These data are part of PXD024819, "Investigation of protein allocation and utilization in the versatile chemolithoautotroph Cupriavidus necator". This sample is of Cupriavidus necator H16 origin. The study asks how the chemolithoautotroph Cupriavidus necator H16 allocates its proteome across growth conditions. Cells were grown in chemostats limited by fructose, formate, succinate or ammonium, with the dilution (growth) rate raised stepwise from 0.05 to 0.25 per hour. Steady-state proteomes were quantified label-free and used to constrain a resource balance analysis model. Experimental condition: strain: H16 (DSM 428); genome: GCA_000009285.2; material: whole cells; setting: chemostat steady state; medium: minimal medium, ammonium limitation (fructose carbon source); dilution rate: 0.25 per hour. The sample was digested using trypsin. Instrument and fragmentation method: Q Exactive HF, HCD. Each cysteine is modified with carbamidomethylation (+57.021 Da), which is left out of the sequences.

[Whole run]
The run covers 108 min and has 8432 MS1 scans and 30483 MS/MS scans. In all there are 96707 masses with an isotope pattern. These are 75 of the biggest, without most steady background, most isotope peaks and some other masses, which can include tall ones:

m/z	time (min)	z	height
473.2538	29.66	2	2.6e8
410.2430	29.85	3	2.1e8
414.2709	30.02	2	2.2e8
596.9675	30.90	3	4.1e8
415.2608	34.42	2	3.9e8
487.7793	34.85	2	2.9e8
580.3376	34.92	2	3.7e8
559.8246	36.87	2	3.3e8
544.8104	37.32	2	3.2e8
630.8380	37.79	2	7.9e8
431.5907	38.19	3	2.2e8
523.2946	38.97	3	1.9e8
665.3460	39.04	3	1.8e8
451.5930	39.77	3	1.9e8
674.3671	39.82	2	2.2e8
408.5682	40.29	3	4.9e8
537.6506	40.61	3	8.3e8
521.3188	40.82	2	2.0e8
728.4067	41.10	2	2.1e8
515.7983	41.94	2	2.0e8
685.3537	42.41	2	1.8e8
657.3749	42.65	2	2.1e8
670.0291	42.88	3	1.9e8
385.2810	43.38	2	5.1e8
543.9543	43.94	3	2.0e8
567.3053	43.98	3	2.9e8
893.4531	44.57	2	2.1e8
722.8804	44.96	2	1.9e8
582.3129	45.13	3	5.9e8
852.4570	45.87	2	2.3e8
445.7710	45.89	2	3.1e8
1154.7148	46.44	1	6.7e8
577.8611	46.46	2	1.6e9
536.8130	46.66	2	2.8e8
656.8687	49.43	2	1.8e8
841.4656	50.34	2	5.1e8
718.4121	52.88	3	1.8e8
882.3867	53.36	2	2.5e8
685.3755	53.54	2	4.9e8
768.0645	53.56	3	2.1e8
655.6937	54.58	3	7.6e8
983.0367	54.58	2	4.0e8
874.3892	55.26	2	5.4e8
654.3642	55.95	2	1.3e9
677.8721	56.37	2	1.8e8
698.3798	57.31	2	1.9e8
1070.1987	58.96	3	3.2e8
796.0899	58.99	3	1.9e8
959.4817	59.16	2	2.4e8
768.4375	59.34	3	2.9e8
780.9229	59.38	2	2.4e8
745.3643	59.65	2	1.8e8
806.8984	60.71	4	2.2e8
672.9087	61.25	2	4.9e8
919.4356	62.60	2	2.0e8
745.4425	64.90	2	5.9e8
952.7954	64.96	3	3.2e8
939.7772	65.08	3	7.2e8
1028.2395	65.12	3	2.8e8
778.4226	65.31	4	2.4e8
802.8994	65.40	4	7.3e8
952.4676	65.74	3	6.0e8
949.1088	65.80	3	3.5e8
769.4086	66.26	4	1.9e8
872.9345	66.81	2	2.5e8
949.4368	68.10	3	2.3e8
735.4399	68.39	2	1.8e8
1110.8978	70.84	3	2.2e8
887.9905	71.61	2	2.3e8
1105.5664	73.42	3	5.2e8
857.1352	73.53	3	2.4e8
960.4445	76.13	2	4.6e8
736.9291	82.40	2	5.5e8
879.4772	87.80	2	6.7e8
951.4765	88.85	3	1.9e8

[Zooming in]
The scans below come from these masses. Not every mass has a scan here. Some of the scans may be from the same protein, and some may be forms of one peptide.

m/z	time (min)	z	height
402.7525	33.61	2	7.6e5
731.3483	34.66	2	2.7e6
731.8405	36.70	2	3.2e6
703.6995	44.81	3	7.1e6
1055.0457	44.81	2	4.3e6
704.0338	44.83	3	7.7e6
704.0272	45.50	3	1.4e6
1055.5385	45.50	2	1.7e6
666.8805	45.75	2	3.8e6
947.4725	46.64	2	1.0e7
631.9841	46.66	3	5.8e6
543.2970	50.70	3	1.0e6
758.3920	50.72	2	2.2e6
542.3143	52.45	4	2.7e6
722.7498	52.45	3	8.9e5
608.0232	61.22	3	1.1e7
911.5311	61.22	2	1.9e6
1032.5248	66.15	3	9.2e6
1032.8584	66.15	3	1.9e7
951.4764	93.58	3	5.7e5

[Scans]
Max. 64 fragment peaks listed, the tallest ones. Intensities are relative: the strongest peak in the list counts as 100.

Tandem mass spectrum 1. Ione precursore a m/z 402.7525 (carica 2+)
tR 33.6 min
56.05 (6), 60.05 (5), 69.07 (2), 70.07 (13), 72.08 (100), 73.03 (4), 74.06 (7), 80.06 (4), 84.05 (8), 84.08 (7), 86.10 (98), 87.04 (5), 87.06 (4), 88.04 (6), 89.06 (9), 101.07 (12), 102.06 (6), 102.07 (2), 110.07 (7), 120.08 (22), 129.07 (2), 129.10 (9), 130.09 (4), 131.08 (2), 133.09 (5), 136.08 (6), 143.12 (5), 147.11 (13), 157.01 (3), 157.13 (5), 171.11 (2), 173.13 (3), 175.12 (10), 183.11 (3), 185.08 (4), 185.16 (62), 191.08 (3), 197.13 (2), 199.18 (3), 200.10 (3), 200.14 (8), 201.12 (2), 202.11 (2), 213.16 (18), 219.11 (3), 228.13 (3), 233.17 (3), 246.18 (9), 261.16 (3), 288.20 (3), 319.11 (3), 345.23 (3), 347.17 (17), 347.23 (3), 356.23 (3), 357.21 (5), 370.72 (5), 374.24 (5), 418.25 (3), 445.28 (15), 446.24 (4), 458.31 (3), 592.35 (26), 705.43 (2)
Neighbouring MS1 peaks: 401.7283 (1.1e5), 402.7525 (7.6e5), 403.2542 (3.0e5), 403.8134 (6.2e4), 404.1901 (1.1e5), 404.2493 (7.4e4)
ID: VLFAQVK 90%
Fragment assignments: 72.08 Imm-V | 86.10 Imm-L/I | 185.16 a2 | 592.35 y5 | 120.08 Imm-F | 213.16 b2 | 347.17 int. FAQ | 445.28 y4 | 147.11 y1 | 101.07 Imm-Q | 246.18 y2 | 129.10 y1-H2O | 84.05 Imm-Q-NH3 | 200.14 int. QV-CO | 84.08 Imm-K-NH3 | 357.21 y3-NH3 | 374.24 y3 | 130.09 y1-NH3 | 446.24 int. FAQV | 233.17 int. LF-CO | 228.13 int. QV | 219.11 int. FA | 356.23 y3-H2O | 261.16 int. LF | 200.10 int. AQ | 705.43 y6

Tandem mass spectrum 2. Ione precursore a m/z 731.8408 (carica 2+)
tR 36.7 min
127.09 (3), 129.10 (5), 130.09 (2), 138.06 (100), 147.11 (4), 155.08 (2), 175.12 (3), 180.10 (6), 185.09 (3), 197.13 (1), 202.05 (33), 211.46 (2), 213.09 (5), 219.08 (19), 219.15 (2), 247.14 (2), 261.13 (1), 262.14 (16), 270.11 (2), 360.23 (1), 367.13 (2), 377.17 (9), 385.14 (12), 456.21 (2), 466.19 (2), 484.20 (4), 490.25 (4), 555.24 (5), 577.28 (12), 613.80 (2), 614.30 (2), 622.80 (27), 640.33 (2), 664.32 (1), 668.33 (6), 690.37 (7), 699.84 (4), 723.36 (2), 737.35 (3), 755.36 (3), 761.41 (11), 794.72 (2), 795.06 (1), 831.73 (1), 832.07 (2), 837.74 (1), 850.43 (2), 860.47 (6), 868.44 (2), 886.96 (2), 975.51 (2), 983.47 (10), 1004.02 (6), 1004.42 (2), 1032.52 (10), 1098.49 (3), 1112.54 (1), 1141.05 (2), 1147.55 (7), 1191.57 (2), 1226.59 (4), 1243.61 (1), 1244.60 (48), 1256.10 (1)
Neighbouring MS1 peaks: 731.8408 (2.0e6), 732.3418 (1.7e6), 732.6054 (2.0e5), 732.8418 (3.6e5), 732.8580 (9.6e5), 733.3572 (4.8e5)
ID: AM(+15.99)PDGDVALSLN(+0.98)DK 99%
Source protein: Beta sliding clamp (dnaN, Q0KFR7)
Fragment assignments: 1244.60 y12 | 622.80 y12++ | 219.08 b2 | 262.14 y2 | 385.14 int. PDGD | 577.28 y5 | 761.41 y7 | 1032.52 y10 | 377.17 y3 | 690.37 y6 | 1147.55 y11 | 860.47 y8 | 555.24 int. PDGDVA | 129.10 y1-H2O | 213.09 int. PD | 484.20 int. PDGDV | 490.25 y4 | 1226.59 y12-H2O | 699.84 precursor-CH4SO++ | 147.11 y1 | 185.09 int. PD-CO | 270.11 int. PDG | 155.08 b2-CH4SO | 975.51 y9 | 614.30 y12-H2O++ isotope | 613.80 y12-H2O++ | 130.09 y1-NH3

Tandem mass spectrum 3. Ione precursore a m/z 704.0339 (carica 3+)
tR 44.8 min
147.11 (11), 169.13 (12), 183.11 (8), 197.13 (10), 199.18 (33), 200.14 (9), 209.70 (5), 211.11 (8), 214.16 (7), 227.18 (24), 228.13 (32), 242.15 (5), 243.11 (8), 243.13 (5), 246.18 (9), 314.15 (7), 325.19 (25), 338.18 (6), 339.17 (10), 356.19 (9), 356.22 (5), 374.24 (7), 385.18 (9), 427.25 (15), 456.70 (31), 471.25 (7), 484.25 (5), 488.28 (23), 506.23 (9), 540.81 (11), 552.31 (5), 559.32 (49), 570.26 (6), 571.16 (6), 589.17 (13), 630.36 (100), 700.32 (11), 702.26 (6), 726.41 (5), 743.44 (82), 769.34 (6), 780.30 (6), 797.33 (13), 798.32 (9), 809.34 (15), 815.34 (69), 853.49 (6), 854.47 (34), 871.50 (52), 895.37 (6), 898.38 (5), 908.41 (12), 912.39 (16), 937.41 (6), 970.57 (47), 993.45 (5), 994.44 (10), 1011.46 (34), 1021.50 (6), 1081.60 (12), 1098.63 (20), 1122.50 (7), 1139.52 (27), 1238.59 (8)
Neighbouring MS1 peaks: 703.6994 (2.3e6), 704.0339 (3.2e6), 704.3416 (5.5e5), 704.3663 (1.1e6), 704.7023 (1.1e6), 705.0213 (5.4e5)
ID: LLEDNDDPVQVQLAANQVK isolated at M+1 99%
Source protein: Beta sliding clamp (dnaN, Q0KFR7)
Fragment assignments: 630.36 y6 | 743.44 y7 | 815.34 b7 | 871.50 y8 | 559.32 y5 | 970.57 y9 | 1011.46 b9 | 854.47 y8-NH3 | 199.18 a2 | 228.13 int. VQ | 1139.52 b10 | 325.19 int. PVQ | 227.18 b2 | 488.28 y4 | 1098.63 y10 | 912.39 b8 | 797.33 b7-H2O | 1081.60 y10-NH3 | 169.13 int. PV-CO | 147.11 y1 | 700.32 b6 | 994.44 b9-NH3 | 197.13 int. PV | 798.32 b7-NH3 | 200.14 int. VQ-CO | 385.18 int. AANQ | 246.18 y2 | 356.19 int. QVQ | 243.11 int. NQ | 1238.59 b11 | 314.15 int. ANQ | 1122.50 b10-NH3 | 374.24 y3 | 214.16 int. QL-CO | 895.37 b8-NH3 | 356.22 b3 | 993.45 b9-H2O | 726.41 y7-NH3 | 243.13 int. LE | 242.15 int. QL | 552.31 int. PVQVQ

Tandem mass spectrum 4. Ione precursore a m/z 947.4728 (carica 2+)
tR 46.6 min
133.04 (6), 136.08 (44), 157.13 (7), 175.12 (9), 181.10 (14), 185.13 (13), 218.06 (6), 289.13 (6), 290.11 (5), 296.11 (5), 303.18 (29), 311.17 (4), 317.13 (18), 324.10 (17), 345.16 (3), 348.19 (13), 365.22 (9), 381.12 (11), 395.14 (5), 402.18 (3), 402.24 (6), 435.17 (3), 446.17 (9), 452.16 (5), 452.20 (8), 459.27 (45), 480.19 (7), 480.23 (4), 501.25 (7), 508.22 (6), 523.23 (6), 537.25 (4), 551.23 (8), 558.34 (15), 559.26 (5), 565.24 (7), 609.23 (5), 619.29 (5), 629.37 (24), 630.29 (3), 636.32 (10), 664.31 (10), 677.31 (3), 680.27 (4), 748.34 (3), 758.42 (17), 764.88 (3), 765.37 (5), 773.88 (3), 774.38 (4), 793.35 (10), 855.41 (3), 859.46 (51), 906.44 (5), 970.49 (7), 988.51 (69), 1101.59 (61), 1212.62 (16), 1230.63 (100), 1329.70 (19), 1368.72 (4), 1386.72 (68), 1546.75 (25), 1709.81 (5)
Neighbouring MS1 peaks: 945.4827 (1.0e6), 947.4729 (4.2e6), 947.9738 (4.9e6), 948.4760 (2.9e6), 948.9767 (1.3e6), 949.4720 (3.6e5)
ID: LAYCGVELETEAVGVGAR 99%
Source protein: Beta sliding clamp (dnaN, Q0KFR7)
Fragment assignments: 1230.63 y12 | 988.51 y10 | 1386.72 y14 | 1101.59 y11 | 859.46 y9 | 459.27 y5 | 136.08 Imm-Y | 303.18 y3 | 1546.75 y15 | 629.37 y7 | 1329.70 y13 | 317.13 int. CGV | 758.42 y8 | 324.10 int. YC | 1212.62 y12-H2O | 558.34 y6 | 185.13 b2 | 348.19 b3 | 381.12 int. YCG | 793.35 b7 | 664.31 b6 | 636.32 a6 | 446.17 int. CGVE | 175.12 y1 | 970.49 y10-H2O | 480.19 int. YCGV | 157.13 a2 | 565.24 b5 | 133.04 Imm-C(cam) | 402.24 y4 | 508.22 b4 | 218.06 int. CG | 296.11 int. YC-CO | 395.14 int. AYC | 765.37 y15-NH3++ | 1709.81 y16 | 906.44 b8 | 452.16 int. AYCG | 1368.72 y14-H2O | 480.23 a4 | 537.25 a5 | 774.38 y15++ isotope | 855.41 y16++ | 773.88 y15++ | 764.88 y15-H2O++

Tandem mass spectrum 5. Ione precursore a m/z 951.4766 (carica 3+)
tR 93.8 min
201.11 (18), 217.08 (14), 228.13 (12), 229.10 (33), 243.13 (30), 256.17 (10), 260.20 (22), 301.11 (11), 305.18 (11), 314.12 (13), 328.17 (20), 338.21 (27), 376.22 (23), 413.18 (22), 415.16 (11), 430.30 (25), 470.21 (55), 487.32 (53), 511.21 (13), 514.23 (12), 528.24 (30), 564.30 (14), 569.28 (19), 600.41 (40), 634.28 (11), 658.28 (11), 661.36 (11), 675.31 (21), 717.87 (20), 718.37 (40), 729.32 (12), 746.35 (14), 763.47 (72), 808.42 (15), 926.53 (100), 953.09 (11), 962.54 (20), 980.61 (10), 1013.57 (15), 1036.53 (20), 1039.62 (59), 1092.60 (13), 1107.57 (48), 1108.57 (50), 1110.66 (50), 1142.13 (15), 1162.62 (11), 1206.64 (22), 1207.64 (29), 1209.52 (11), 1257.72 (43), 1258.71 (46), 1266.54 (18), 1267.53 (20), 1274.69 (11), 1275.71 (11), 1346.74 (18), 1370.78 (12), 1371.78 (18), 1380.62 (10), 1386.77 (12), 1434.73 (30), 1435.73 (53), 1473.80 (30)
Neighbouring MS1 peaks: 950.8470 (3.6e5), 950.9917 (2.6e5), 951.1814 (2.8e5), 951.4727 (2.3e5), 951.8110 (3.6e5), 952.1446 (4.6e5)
ID: no reliable match

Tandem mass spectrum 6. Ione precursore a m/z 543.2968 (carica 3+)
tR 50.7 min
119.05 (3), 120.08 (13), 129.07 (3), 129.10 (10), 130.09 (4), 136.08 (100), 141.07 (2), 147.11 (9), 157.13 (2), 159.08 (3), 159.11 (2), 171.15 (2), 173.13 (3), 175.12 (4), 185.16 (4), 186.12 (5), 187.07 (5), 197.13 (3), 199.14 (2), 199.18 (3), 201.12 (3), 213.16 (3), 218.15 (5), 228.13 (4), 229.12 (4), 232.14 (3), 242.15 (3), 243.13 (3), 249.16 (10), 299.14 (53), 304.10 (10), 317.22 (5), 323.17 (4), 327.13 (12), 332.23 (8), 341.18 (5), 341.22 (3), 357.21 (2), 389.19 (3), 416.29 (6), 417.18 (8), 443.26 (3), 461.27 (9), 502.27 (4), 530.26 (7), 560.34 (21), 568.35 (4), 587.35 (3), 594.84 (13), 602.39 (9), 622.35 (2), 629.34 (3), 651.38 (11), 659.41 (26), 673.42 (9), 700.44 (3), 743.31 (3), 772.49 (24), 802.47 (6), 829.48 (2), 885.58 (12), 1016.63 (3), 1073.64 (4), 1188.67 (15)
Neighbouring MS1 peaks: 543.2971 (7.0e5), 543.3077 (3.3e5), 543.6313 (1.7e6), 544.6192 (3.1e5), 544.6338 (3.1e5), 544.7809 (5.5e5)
ID: YYLN(+0.98)GMLLVVEGKK 99%
Source protein: Beta sliding clamp (dnaN, Q0KFR7)
Fragment assignments: 136.08 Imm-Y | 299.14 a2 | 659.41 y6 | 772.49 y7 | 560.34 y5 | 1188.67 y11 | 594.84 y11++ | 327.13 b2 | 885.58 y8 | 651.38 y12++ | 129.10 y1-H2O | 304.10 int. N(+0.98)GM | 461.27 y4 | 147.11 y1 | 417.18 int. LN(+0.98)GM | 332.23 y3 | 186.12 int. GK | 187.07 int. EG | 130.09 y1-NH3 | 229.12 int. LN(+0.98) | 185.16 int. LV-CO | 1073.64 y10 | 159.08 int. EG-CO | 213.16 int. LV | 201.12 int. LN(+0.98)-CO | 743.31 b6 | 443.26 y4-H2O | 171.15 int. VV-CO | 199.14 int. VV

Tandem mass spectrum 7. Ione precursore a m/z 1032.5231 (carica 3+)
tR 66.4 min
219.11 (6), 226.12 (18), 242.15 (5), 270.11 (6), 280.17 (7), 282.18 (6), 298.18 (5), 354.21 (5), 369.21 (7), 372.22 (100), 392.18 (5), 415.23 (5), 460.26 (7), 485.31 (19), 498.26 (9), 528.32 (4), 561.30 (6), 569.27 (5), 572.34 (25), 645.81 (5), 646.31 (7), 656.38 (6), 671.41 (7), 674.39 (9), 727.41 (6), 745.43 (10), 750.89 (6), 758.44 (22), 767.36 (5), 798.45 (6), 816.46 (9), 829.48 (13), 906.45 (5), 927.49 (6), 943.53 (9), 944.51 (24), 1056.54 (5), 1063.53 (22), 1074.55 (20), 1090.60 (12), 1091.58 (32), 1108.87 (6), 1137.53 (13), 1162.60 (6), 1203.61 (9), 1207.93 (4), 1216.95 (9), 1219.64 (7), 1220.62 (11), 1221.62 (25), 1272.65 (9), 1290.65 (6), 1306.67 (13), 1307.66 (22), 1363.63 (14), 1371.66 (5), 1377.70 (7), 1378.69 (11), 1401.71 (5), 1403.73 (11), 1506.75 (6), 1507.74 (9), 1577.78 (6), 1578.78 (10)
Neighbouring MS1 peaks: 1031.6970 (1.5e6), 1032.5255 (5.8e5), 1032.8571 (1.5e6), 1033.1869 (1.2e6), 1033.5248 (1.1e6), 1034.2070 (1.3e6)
ID: FALQTLAAEEFPTVAEASEFNASVSLPQK 99%
Source protein: Beta sliding clamp (dnaN, Q0KFR7)
Fragment assignments: 372.22 y3 | 1221.62 b11 | 572.34 y5 | 758.44 y7 | 1074.55 b10 | 485.31 y4 | 226.12 int. PQ | 1306.67 y12 | 829.48 y8 | 1090.60 y10 | 1378.69 y13 isotope | 1578.78 y15 isotope | 745.43 b7 | 498.26 int. PTVAE | 1507.74 y14 isotope | 943.53 y9 | 816.46 b8 | 1203.61 b11-H2O | 674.39 b6 | 369.21 int. PTVA | 1377.70 y13 | 280.17 int. PTV-H2O | 460.26 b4 | 1219.64 y11 | 671.41 y6 | 656.38 b6-H2O | 219.11 b2 | 727.41 b7-H2O | 798.45 b8-H2O | 1506.75 y14 | 927.49 b9-H2O | 1577.78 y15 | 561.30 b5 | 298.18 int. PTV | 242.15 int. LQ | 1056.54 b10-H2O | 354.21 y3-H2O | 1401.71 b13-H2O

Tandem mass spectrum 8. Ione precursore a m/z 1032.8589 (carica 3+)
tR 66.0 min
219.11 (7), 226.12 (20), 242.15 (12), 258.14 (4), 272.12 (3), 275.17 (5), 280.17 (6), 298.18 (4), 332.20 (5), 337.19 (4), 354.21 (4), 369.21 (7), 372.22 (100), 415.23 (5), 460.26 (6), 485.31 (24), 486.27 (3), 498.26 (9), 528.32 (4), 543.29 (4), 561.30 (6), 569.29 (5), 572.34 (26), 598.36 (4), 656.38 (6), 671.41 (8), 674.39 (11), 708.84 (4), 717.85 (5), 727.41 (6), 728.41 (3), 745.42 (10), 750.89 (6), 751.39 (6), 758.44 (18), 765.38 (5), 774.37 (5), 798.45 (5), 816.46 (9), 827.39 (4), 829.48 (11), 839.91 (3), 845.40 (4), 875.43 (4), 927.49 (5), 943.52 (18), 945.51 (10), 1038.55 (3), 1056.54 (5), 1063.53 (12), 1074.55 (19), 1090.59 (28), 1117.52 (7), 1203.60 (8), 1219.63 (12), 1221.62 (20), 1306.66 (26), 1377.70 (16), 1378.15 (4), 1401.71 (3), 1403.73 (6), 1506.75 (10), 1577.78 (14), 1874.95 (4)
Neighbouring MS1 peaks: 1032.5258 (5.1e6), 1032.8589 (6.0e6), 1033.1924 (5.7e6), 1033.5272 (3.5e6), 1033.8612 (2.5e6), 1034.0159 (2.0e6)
ID: FALQTLAAEEFPTVAEASEFNASVSLPQK isolated at M+1 99%
Source protein: Beta sliding clamp (dnaN, Q0KFR7)
Fragment assignments: 372.22 y3 | 1090.59 y10 | 572.34 y5 | 1306.66 y12 | 485.31 y4 | 226.12 int. PQ | 1221.62 b11 | 1074.55 b10 | 943.52 y9 | 758.44 y7 | 1377.70 y13 | 1577.78 y15 | 1219.63 y11 | 242.15 int. LQ | 829.48 y8 | 674.39 b6 | 1506.75 y14 | 745.42 b7 | 945.51 b9 | 498.26 int. PTVAE | 816.46 b8 | 671.41 y6 | 1203.60 b11-H2O | 219.11 b2 | 369.21 int. PTVA | 656.38 b6-H2O | 460.26 b4 | 561.30 b5 | 727.41 b7-H2O | 280.17 int. PTV-H2O | 798.45 b8-H2O | 1056.54 b10-H2O | 569.29 int. PTVAEA | 927.49 b9-H2O | 275.17 y2 | 332.20 b3 | 298.18 int. PTV | 258.14 y2-NH3 | 1874.95 y18 | 354.21 y3-H2O | 543.29 b5-H2O | 272.12 int. AAE | 1401.71 b13-H2O

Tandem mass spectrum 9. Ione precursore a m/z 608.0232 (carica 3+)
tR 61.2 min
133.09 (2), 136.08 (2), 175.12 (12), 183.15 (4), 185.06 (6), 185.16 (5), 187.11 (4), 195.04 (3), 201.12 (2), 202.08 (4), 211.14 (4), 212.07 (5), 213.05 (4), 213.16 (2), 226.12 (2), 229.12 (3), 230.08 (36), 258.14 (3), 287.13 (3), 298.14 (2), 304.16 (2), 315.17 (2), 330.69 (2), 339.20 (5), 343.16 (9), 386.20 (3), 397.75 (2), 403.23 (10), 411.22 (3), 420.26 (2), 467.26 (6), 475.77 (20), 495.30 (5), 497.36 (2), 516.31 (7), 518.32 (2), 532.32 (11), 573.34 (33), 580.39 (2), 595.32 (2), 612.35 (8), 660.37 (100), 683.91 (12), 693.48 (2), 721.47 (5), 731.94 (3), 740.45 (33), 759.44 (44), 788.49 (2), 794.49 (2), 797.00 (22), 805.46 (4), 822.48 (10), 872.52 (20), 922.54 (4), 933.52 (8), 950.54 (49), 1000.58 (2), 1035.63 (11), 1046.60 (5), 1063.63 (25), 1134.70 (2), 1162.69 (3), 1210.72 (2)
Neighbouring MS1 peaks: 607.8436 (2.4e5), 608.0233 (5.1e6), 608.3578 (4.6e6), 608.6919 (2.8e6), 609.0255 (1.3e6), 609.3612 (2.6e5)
ID: DNLLRPLQIVSGIVER 99%
Source protein: Beta sliding clamp (dnaN, Q0KFR7)
Fragment assignments: 660.37 y6 | 950.54 b8 | 759.44 y7 | 230.08 b2 | 573.34 y5 | 740.45 y13++ | 1063.63 b9 | 797.00 y14++ | 872.52 y8 | 475.77 b8++ | 175.12 y1 | 683.91 y12++ | 1035.63 a9 | 532.32 b9++ | 822.48 b7 | 403.23 y3 | 343.16 b3 | 612.35 b5 | 933.52 b8-NH3 | 516.31 y4 | 467.26 b8-NH3++ | 339.20 int. PLQ | 495.30 int. RPLQ | 1046.60 b9-NH3 | 212.07 b2-H2O | 185.16 int. IV-CO | 202.08 a2 | 213.05 b2-NH3 | 805.46 b7-NH3 | 187.11 int. VS | 922.54 a8 | 183.15 int. PL-CO | 211.14 int. PL | 229.12 int. VE | 287.13 y2-NH3 | 258.14 int. SGI | 731.94 y13-NH3++ | 386.20 y3-NH3 | 1162.69 b10 | 213.16 int. IV | 304.16 y2 | 794.49 a7 | 1000.58 y9 | 201.12 int. VE-CO | 315.17 a3 | 788.49 y14-NH3++ | 595.32 b5-NH3 | 1210.72 y11 | 1134.70 a10 | 330.69 y6++

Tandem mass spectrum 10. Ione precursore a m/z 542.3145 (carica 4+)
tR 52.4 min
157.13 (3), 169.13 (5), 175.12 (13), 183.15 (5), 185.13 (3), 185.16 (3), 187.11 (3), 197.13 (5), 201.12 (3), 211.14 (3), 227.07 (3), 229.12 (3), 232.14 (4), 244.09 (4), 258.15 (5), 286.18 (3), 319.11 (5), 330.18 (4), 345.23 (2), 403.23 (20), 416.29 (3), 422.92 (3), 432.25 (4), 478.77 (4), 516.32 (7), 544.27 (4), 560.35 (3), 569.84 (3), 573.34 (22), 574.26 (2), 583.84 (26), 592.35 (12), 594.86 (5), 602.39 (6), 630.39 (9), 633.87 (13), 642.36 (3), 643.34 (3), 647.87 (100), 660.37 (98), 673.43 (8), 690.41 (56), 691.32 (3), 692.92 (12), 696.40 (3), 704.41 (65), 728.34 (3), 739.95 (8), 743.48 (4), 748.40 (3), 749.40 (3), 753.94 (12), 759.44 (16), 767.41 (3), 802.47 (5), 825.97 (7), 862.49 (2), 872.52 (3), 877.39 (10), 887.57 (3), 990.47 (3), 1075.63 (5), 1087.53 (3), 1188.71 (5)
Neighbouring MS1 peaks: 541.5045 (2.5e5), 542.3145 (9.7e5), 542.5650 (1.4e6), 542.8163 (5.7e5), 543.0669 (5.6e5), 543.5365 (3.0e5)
Compared with scan 9, the neutral mass is about 344.18 Da heavier. Shared peaks include scan 9's y1, y3, y4, y5, y6, y7 and y8. Moved by the same mass, divided by the ion's charge: that scan's b2 to 574.26 (b5 here), b8++ to 647.87 (b11++ here), b9++ to 704.41 (b12++ here).
ID: TSRDNLLRPLQIVSGIVER 99%
Source protein: Beta sliding clamp (dnaN, Q0KFR7)
Fragment assignments: 647.87 b11++ | 660.37 y6 | 704.41 b12++ | 583.84 b10++ | 573.34 y5 | 403.23 y3 | 759.44 y7 | 175.12 y1 | 753.94 b13++ | 516.32 y4 | 825.97 b15++ | 183.15 int. PL-CO | 258.15 int. SGI | 478.77 b8++ | 432.25 b11+++ | 201.12 int. VE-CO | 872.52 y8 | 229.12 int. VE | 187.11 int. VS | 642.36 y6-H2O | 211.14 int. PL | 643.34 y6-NH3 | 574.26 b5

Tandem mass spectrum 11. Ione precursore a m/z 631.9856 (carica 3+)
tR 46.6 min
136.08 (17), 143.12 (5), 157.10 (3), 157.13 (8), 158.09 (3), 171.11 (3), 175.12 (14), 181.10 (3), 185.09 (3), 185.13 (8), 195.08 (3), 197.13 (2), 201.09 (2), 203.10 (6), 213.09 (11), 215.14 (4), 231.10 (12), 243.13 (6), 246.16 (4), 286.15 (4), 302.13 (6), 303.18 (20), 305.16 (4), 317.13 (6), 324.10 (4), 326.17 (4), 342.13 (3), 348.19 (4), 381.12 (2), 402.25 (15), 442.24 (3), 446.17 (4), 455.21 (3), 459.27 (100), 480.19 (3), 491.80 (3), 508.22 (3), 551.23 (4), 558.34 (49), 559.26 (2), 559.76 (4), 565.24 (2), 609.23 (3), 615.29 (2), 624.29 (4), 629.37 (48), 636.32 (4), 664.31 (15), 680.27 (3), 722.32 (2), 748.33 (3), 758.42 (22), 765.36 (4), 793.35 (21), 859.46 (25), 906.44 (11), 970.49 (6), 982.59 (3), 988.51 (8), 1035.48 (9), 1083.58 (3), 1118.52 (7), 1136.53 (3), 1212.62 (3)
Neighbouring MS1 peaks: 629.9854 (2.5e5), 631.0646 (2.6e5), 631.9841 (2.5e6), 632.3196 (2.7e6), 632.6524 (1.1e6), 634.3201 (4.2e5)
The same neutral mass as scan 4, in a different charge state and at about the same time. Shared peaks include scan 4's y3, y4, y5, y6, y7, y8, y9 and y10.
ID: LAYCGVELETEAVGVGAR 99%
Source protein: Beta sliding clamp (dnaN, Q0KFR7)
Fragment assignments: 459.27 y5 | 558.34 y6 | 629.37 y7 | 859.46 y9 | 758.42 y8 | 793.35 b7 | 303.18 y3 | 136.08 Imm-Y | 664.31 b6 | 402.25 y4 | 175.12 y1 | 231.10 int. ET | 906.44 b8 | 213.09 int. ET-H2O | 1035.48 b9 | 157.13 a2 | 185.13 b2 | 988.51 y10 | 1118.52 b10-H2O | 203.10 int. ET-CO | 970.49 y10-H2O | 243.13 int. EL | 302.13 int. TEA | 317.13 int. CGV | 143.12 int. AV-CO | 636.32 a6 | 446.17 int. CGVE | 286.15 y3-NH3 | 215.14 int. EL-CO | 348.19 b3 | 246.16 y2 | 765.36 y15-NH3++ | 324.10 int. YC | 158.09 y1-NH3 | 157.10 int. GV | 442.24 y5-NH3 | 508.22 b4 | 1083.58 y11-H2O | 1136.53 b10 | 171.11 int. AV | 1212.62 y12-H2O | 480.19 int. YCGV | 201.09 int. EA | 381.12 int. YCG | 565.24 b5

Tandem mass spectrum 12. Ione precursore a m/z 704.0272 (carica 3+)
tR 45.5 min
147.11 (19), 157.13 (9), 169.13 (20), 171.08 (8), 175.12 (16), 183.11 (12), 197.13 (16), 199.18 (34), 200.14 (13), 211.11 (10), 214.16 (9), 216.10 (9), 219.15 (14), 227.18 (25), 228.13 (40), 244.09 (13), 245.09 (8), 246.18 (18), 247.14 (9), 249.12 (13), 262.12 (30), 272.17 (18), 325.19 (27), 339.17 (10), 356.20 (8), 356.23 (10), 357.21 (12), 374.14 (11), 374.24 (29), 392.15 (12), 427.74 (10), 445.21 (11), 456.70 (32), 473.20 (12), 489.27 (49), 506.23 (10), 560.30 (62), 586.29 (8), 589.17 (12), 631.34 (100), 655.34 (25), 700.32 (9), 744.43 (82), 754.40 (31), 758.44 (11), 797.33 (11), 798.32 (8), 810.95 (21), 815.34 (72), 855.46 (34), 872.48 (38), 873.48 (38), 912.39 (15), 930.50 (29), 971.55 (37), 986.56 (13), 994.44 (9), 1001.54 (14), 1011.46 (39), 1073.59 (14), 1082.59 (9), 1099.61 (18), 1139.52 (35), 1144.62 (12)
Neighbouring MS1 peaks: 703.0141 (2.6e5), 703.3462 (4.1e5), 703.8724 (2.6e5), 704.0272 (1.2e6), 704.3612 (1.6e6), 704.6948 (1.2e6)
ID: LLEDNDDPVQVQLAAN(+0.98)QVK 99%
Source protein: Beta sliding clamp (dnaN, Q0KFR7)
Fragment assignments: 631.34 y6 | 744.43 y7 | 815.34 b7 | 560.30 y5 | 489.27 y4 | 228.13 int. VQ | 1011.46 b9 | 872.48 y8 | 971.55 y9 | 1139.52 b10 | 199.18 a2 | 855.46 y8-NH3 | 374.24 y3 | 325.19 int. PVQ | 227.18 b2 | 169.13 int. PV-CO | 147.11 y1 | 246.18 y2 | 1099.61 y10 | 197.13 int. PV | 912.39 b8 | 244.09 int. N(+0.98)Q | 200.14 int. VQ-CO | 357.21 y3-NH3 | 797.33 b7-H2O | 356.23 y3-H2O | 216.10 int. N(+0.98)Q-CO | 994.44 b9-NH3 | 700.32 b6 | 1082.59 y10-NH3 | 798.32 b7-NH3 | 356.20 int. QVQ

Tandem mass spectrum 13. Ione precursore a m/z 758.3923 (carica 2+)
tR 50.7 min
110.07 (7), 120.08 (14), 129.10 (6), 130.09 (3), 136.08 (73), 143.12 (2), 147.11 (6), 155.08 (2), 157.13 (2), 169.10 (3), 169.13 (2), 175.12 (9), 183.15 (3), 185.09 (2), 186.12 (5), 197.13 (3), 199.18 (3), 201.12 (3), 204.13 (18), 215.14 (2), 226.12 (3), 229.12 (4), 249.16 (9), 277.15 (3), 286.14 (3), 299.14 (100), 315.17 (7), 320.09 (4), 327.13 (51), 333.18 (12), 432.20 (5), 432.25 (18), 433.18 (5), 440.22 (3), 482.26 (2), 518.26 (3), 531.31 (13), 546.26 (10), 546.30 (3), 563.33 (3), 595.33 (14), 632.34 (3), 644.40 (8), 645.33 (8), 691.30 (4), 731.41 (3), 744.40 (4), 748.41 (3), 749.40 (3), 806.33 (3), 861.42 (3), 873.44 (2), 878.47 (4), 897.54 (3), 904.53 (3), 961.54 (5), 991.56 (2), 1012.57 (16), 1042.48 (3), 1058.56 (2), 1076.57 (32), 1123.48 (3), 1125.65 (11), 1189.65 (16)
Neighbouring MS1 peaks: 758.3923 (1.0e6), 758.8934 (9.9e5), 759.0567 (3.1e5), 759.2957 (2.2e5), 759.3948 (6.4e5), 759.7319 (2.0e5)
Relative to scan 6, the neutral mass is about 112.10 Da lighter. The peaks in common include that scan's b2 and y1. Shifted by that mass, divided by the ion's charge: scan 6's y10 to 961.54 (y9 here), y11 to 1076.57 (y10 here), y12++ to 595.33 (y11++ here).
ID: YYLN(+0.98)GM(+15.99)LLVVEGK 99%
Source protein: Beta sliding clamp (dnaN, Q0KFR7)
Fragment assignments: 299.14 a2 | 136.08 Imm-Y | 327.13 b2 | 1076.57 y10 | 204.13 y2 | 432.25 y4 | 1189.65 y11 | 1012.57 y10-CH4SO | 595.33 y11++ | 531.31 y5 | 333.18 y3 | 1125.65 y11-CH4SO | 249.16 int. YL-CO | 644.40 y6 | 315.17 y3-H2O | 147.11 y1 | 129.10 y1-H2O | 961.54 y9 | 433.18 int. LN(+0.98)GM(+15.99) | 186.12 y2-H2O | 320.09 int. N(+0.98)GM(+15.99) | 229.12 int. LN(+0.98) | 897.54 y9-CH4SO | 130.09 y1-NH3 | 201.12 int. LN(+0.98)-CO | 286.14 int. LN(+0.98)G | 440.22 b3 | 277.15 int. YL | 563.33 y11-CH4SO++ | 1058.56 y10-H2O

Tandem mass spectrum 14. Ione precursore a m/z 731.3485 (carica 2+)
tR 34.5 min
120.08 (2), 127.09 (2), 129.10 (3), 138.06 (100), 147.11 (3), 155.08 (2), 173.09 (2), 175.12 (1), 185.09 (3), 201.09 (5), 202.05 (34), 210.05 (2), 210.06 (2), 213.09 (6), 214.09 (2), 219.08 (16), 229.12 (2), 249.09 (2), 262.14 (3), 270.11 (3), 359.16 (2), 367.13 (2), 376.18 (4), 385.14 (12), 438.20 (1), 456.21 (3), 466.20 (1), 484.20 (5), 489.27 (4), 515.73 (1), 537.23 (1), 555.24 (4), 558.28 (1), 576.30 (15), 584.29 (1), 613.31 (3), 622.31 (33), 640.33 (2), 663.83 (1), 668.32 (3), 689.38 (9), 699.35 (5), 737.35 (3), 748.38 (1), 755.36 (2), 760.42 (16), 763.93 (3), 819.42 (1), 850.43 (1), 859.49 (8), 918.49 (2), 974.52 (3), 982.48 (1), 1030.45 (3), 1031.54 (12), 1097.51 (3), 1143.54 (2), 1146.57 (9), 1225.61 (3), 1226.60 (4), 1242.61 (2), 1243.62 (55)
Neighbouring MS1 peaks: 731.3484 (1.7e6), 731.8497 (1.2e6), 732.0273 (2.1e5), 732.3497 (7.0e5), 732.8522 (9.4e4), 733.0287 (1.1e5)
Relative to scan 2, this peptide measures about 0.98 Da lighter. Recurring here: that scan's b2, y1 and y2. Shifted by that mass: that scan's y3 to 376.18, y4 to 489.27, y5 to 576.30, y6 to 689.38, y7 to 760.42.
ID: AM(+15.99)PDGDVALSLNDK 99%
Source protein: Beta sliding clamp (dnaN, Q0KFR7)
Fragment assignments: 1243.62 y12 | 622.31 y12++ | 760.42 y7 | 219.08 b2 | 576.30 y5 | 1031.54 y10 | 385.14 int. PDGD | 1146.57 y11 | 689.38 y6 | 859.49 y8 | 213.09 int. PD | 699.35 precursor-CH4SO++ | 484.20 int. PDGDV | 489.27 y4 | 555.24 int. PDGDVA | 1226.60 y12-NH3 | 376.18 y3 | 185.09 int. PD-CO | 147.11 y1 | 1225.61 y12-H2O | 129.10 y1-H2O | 270.11 int. PDG | 613.31 y12-H2O++ | 974.52 y9 | 262.14 y2 | 359.16 y3-NH3 | 155.08 b2-CH4SO

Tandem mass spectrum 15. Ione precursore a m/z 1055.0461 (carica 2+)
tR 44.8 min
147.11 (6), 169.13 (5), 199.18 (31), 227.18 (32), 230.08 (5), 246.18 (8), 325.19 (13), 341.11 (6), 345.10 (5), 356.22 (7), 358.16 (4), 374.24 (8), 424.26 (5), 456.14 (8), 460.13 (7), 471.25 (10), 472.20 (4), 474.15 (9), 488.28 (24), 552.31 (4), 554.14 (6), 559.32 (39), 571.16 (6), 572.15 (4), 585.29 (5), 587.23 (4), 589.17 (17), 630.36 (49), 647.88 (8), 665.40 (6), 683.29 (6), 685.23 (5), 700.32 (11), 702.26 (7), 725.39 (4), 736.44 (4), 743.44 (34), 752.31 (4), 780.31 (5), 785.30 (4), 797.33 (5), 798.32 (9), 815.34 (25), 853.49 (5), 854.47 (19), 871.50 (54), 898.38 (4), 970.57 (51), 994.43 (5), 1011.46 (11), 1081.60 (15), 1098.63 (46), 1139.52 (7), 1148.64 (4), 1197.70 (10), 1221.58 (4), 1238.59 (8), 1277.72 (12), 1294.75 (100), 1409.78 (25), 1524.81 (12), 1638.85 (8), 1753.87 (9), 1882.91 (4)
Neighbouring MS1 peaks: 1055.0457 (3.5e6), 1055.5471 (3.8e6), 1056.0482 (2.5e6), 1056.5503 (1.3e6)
Relative to scan 12, the neutral mass is about 0.98 Da lighter. The peaks in common include that scan's b2, b6, b7, b9, b10, y1, y2 and y3. Shifted by that mass: scan 12's y4 to 488.28, y5 to 559.32, y6 to 630.36, y7 to 743.44, y8 to 871.50.
ID: LLEDNDDPVQVQLAANQVK 99%
Source protein: Beta sliding clamp (dnaN, Q0KFR7)
Fragment assignments: 1294.75 y12 | 871.50 y8 | 970.57 y9 | 630.36 y6 | 1098.63 y10 | 559.32 y5 | 743.44 y7 | 227.18 b2 | 199.18 a2 | 815.34 b7 | 1409.78 y13 | 488.28 y4 | 854.47 y8-NH3 | 1081.60 y10-NH3 | 325.19 int. PVQ | 1524.81 y14 | 1277.72 y12-NH3 | 700.32 b6 | 1011.46 b9 | 1197.70 y11 | 471.25 b4 | 474.15 int. EDND | 798.32 b7-NH3 | 1753.87 y16 | 246.18 y2 | 1238.59 b11 | 1638.85 y15 | 374.24 y3 | 647.88 y12++ | 1139.52 b10 | 356.22 b3 | 460.13 int. DNDD | 683.29 b6-NH3 | 665.40 int. PVQVQL | 147.11 y1 | 797.33 b7-H2O | 424.26 int. PVQV | 230.08 int. DN | 994.43 b9-NH3 | 345.10 int. DND | 585.29 b5 | 552.31 int. PVQVQ | 358.16 int. LED | 1882.91 y17 | 1221.58 b11-NH3 | 472.20 int. LEDN

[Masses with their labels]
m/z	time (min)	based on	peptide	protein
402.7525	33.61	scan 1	VLFAQVK	-
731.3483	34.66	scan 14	AM(+15.99)PDGDVALSLNDK	dnaN
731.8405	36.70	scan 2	AM(+15.99)PDGDVALSLN(+0.98)DK	dnaN
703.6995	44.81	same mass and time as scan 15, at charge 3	LLEDNDDPVQVQLAANQVK	dnaN
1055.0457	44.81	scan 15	LLEDNDDPVQVQLAANQVK	dnaN
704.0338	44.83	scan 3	LLEDNDDPVQVQLAANQVK isolated at M+1	dnaN
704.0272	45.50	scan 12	LLEDNDDPVQVQLAAN(+0.98)QVK	dnaN
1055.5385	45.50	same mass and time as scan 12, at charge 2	LLEDNDDPVQVQLAAN(+0.98)QVK	dnaN
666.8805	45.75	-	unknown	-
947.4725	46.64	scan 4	LAYCGVELETEAVGVGAR	dnaN
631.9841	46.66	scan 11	LAYCGVELETEAVGVGAR	dnaN
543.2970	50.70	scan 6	YYLN(+0.98)GMLLVVEGKK	dnaN
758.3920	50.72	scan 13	YYLN(+0.98)GM(+15.99)LLVVEGK	dnaN
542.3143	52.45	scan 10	TSRDNLLRPLQIVSGIVER	dnaN
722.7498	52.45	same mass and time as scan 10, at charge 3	TSRDNLLRPLQIVSGIVER	dnaN
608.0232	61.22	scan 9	DNLLRPLQIVSGIVER	dnaN
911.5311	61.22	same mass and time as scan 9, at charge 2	DNLLRPLQIVSGIVER	dnaN
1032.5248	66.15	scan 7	FALQTLAAEEFPTVAEASEFNASVSLPQK	dnaN
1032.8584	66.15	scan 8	FALQTLAAEEFPTVAEASEFNASVSLPQK isolated at M+1	dnaN
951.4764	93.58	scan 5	unknown	-

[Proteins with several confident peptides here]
- Scans 2, 3, 4, 6, 7, 8, 9, 10, 11, 12, 13, 14 and 15: 8 peptides of Beta sliding clamp (dnaN, Q0KFR7). These scans cover residues 6-24, 82-95, 106-134, 154-167, 178-195 and 211-229 of its 371 residues.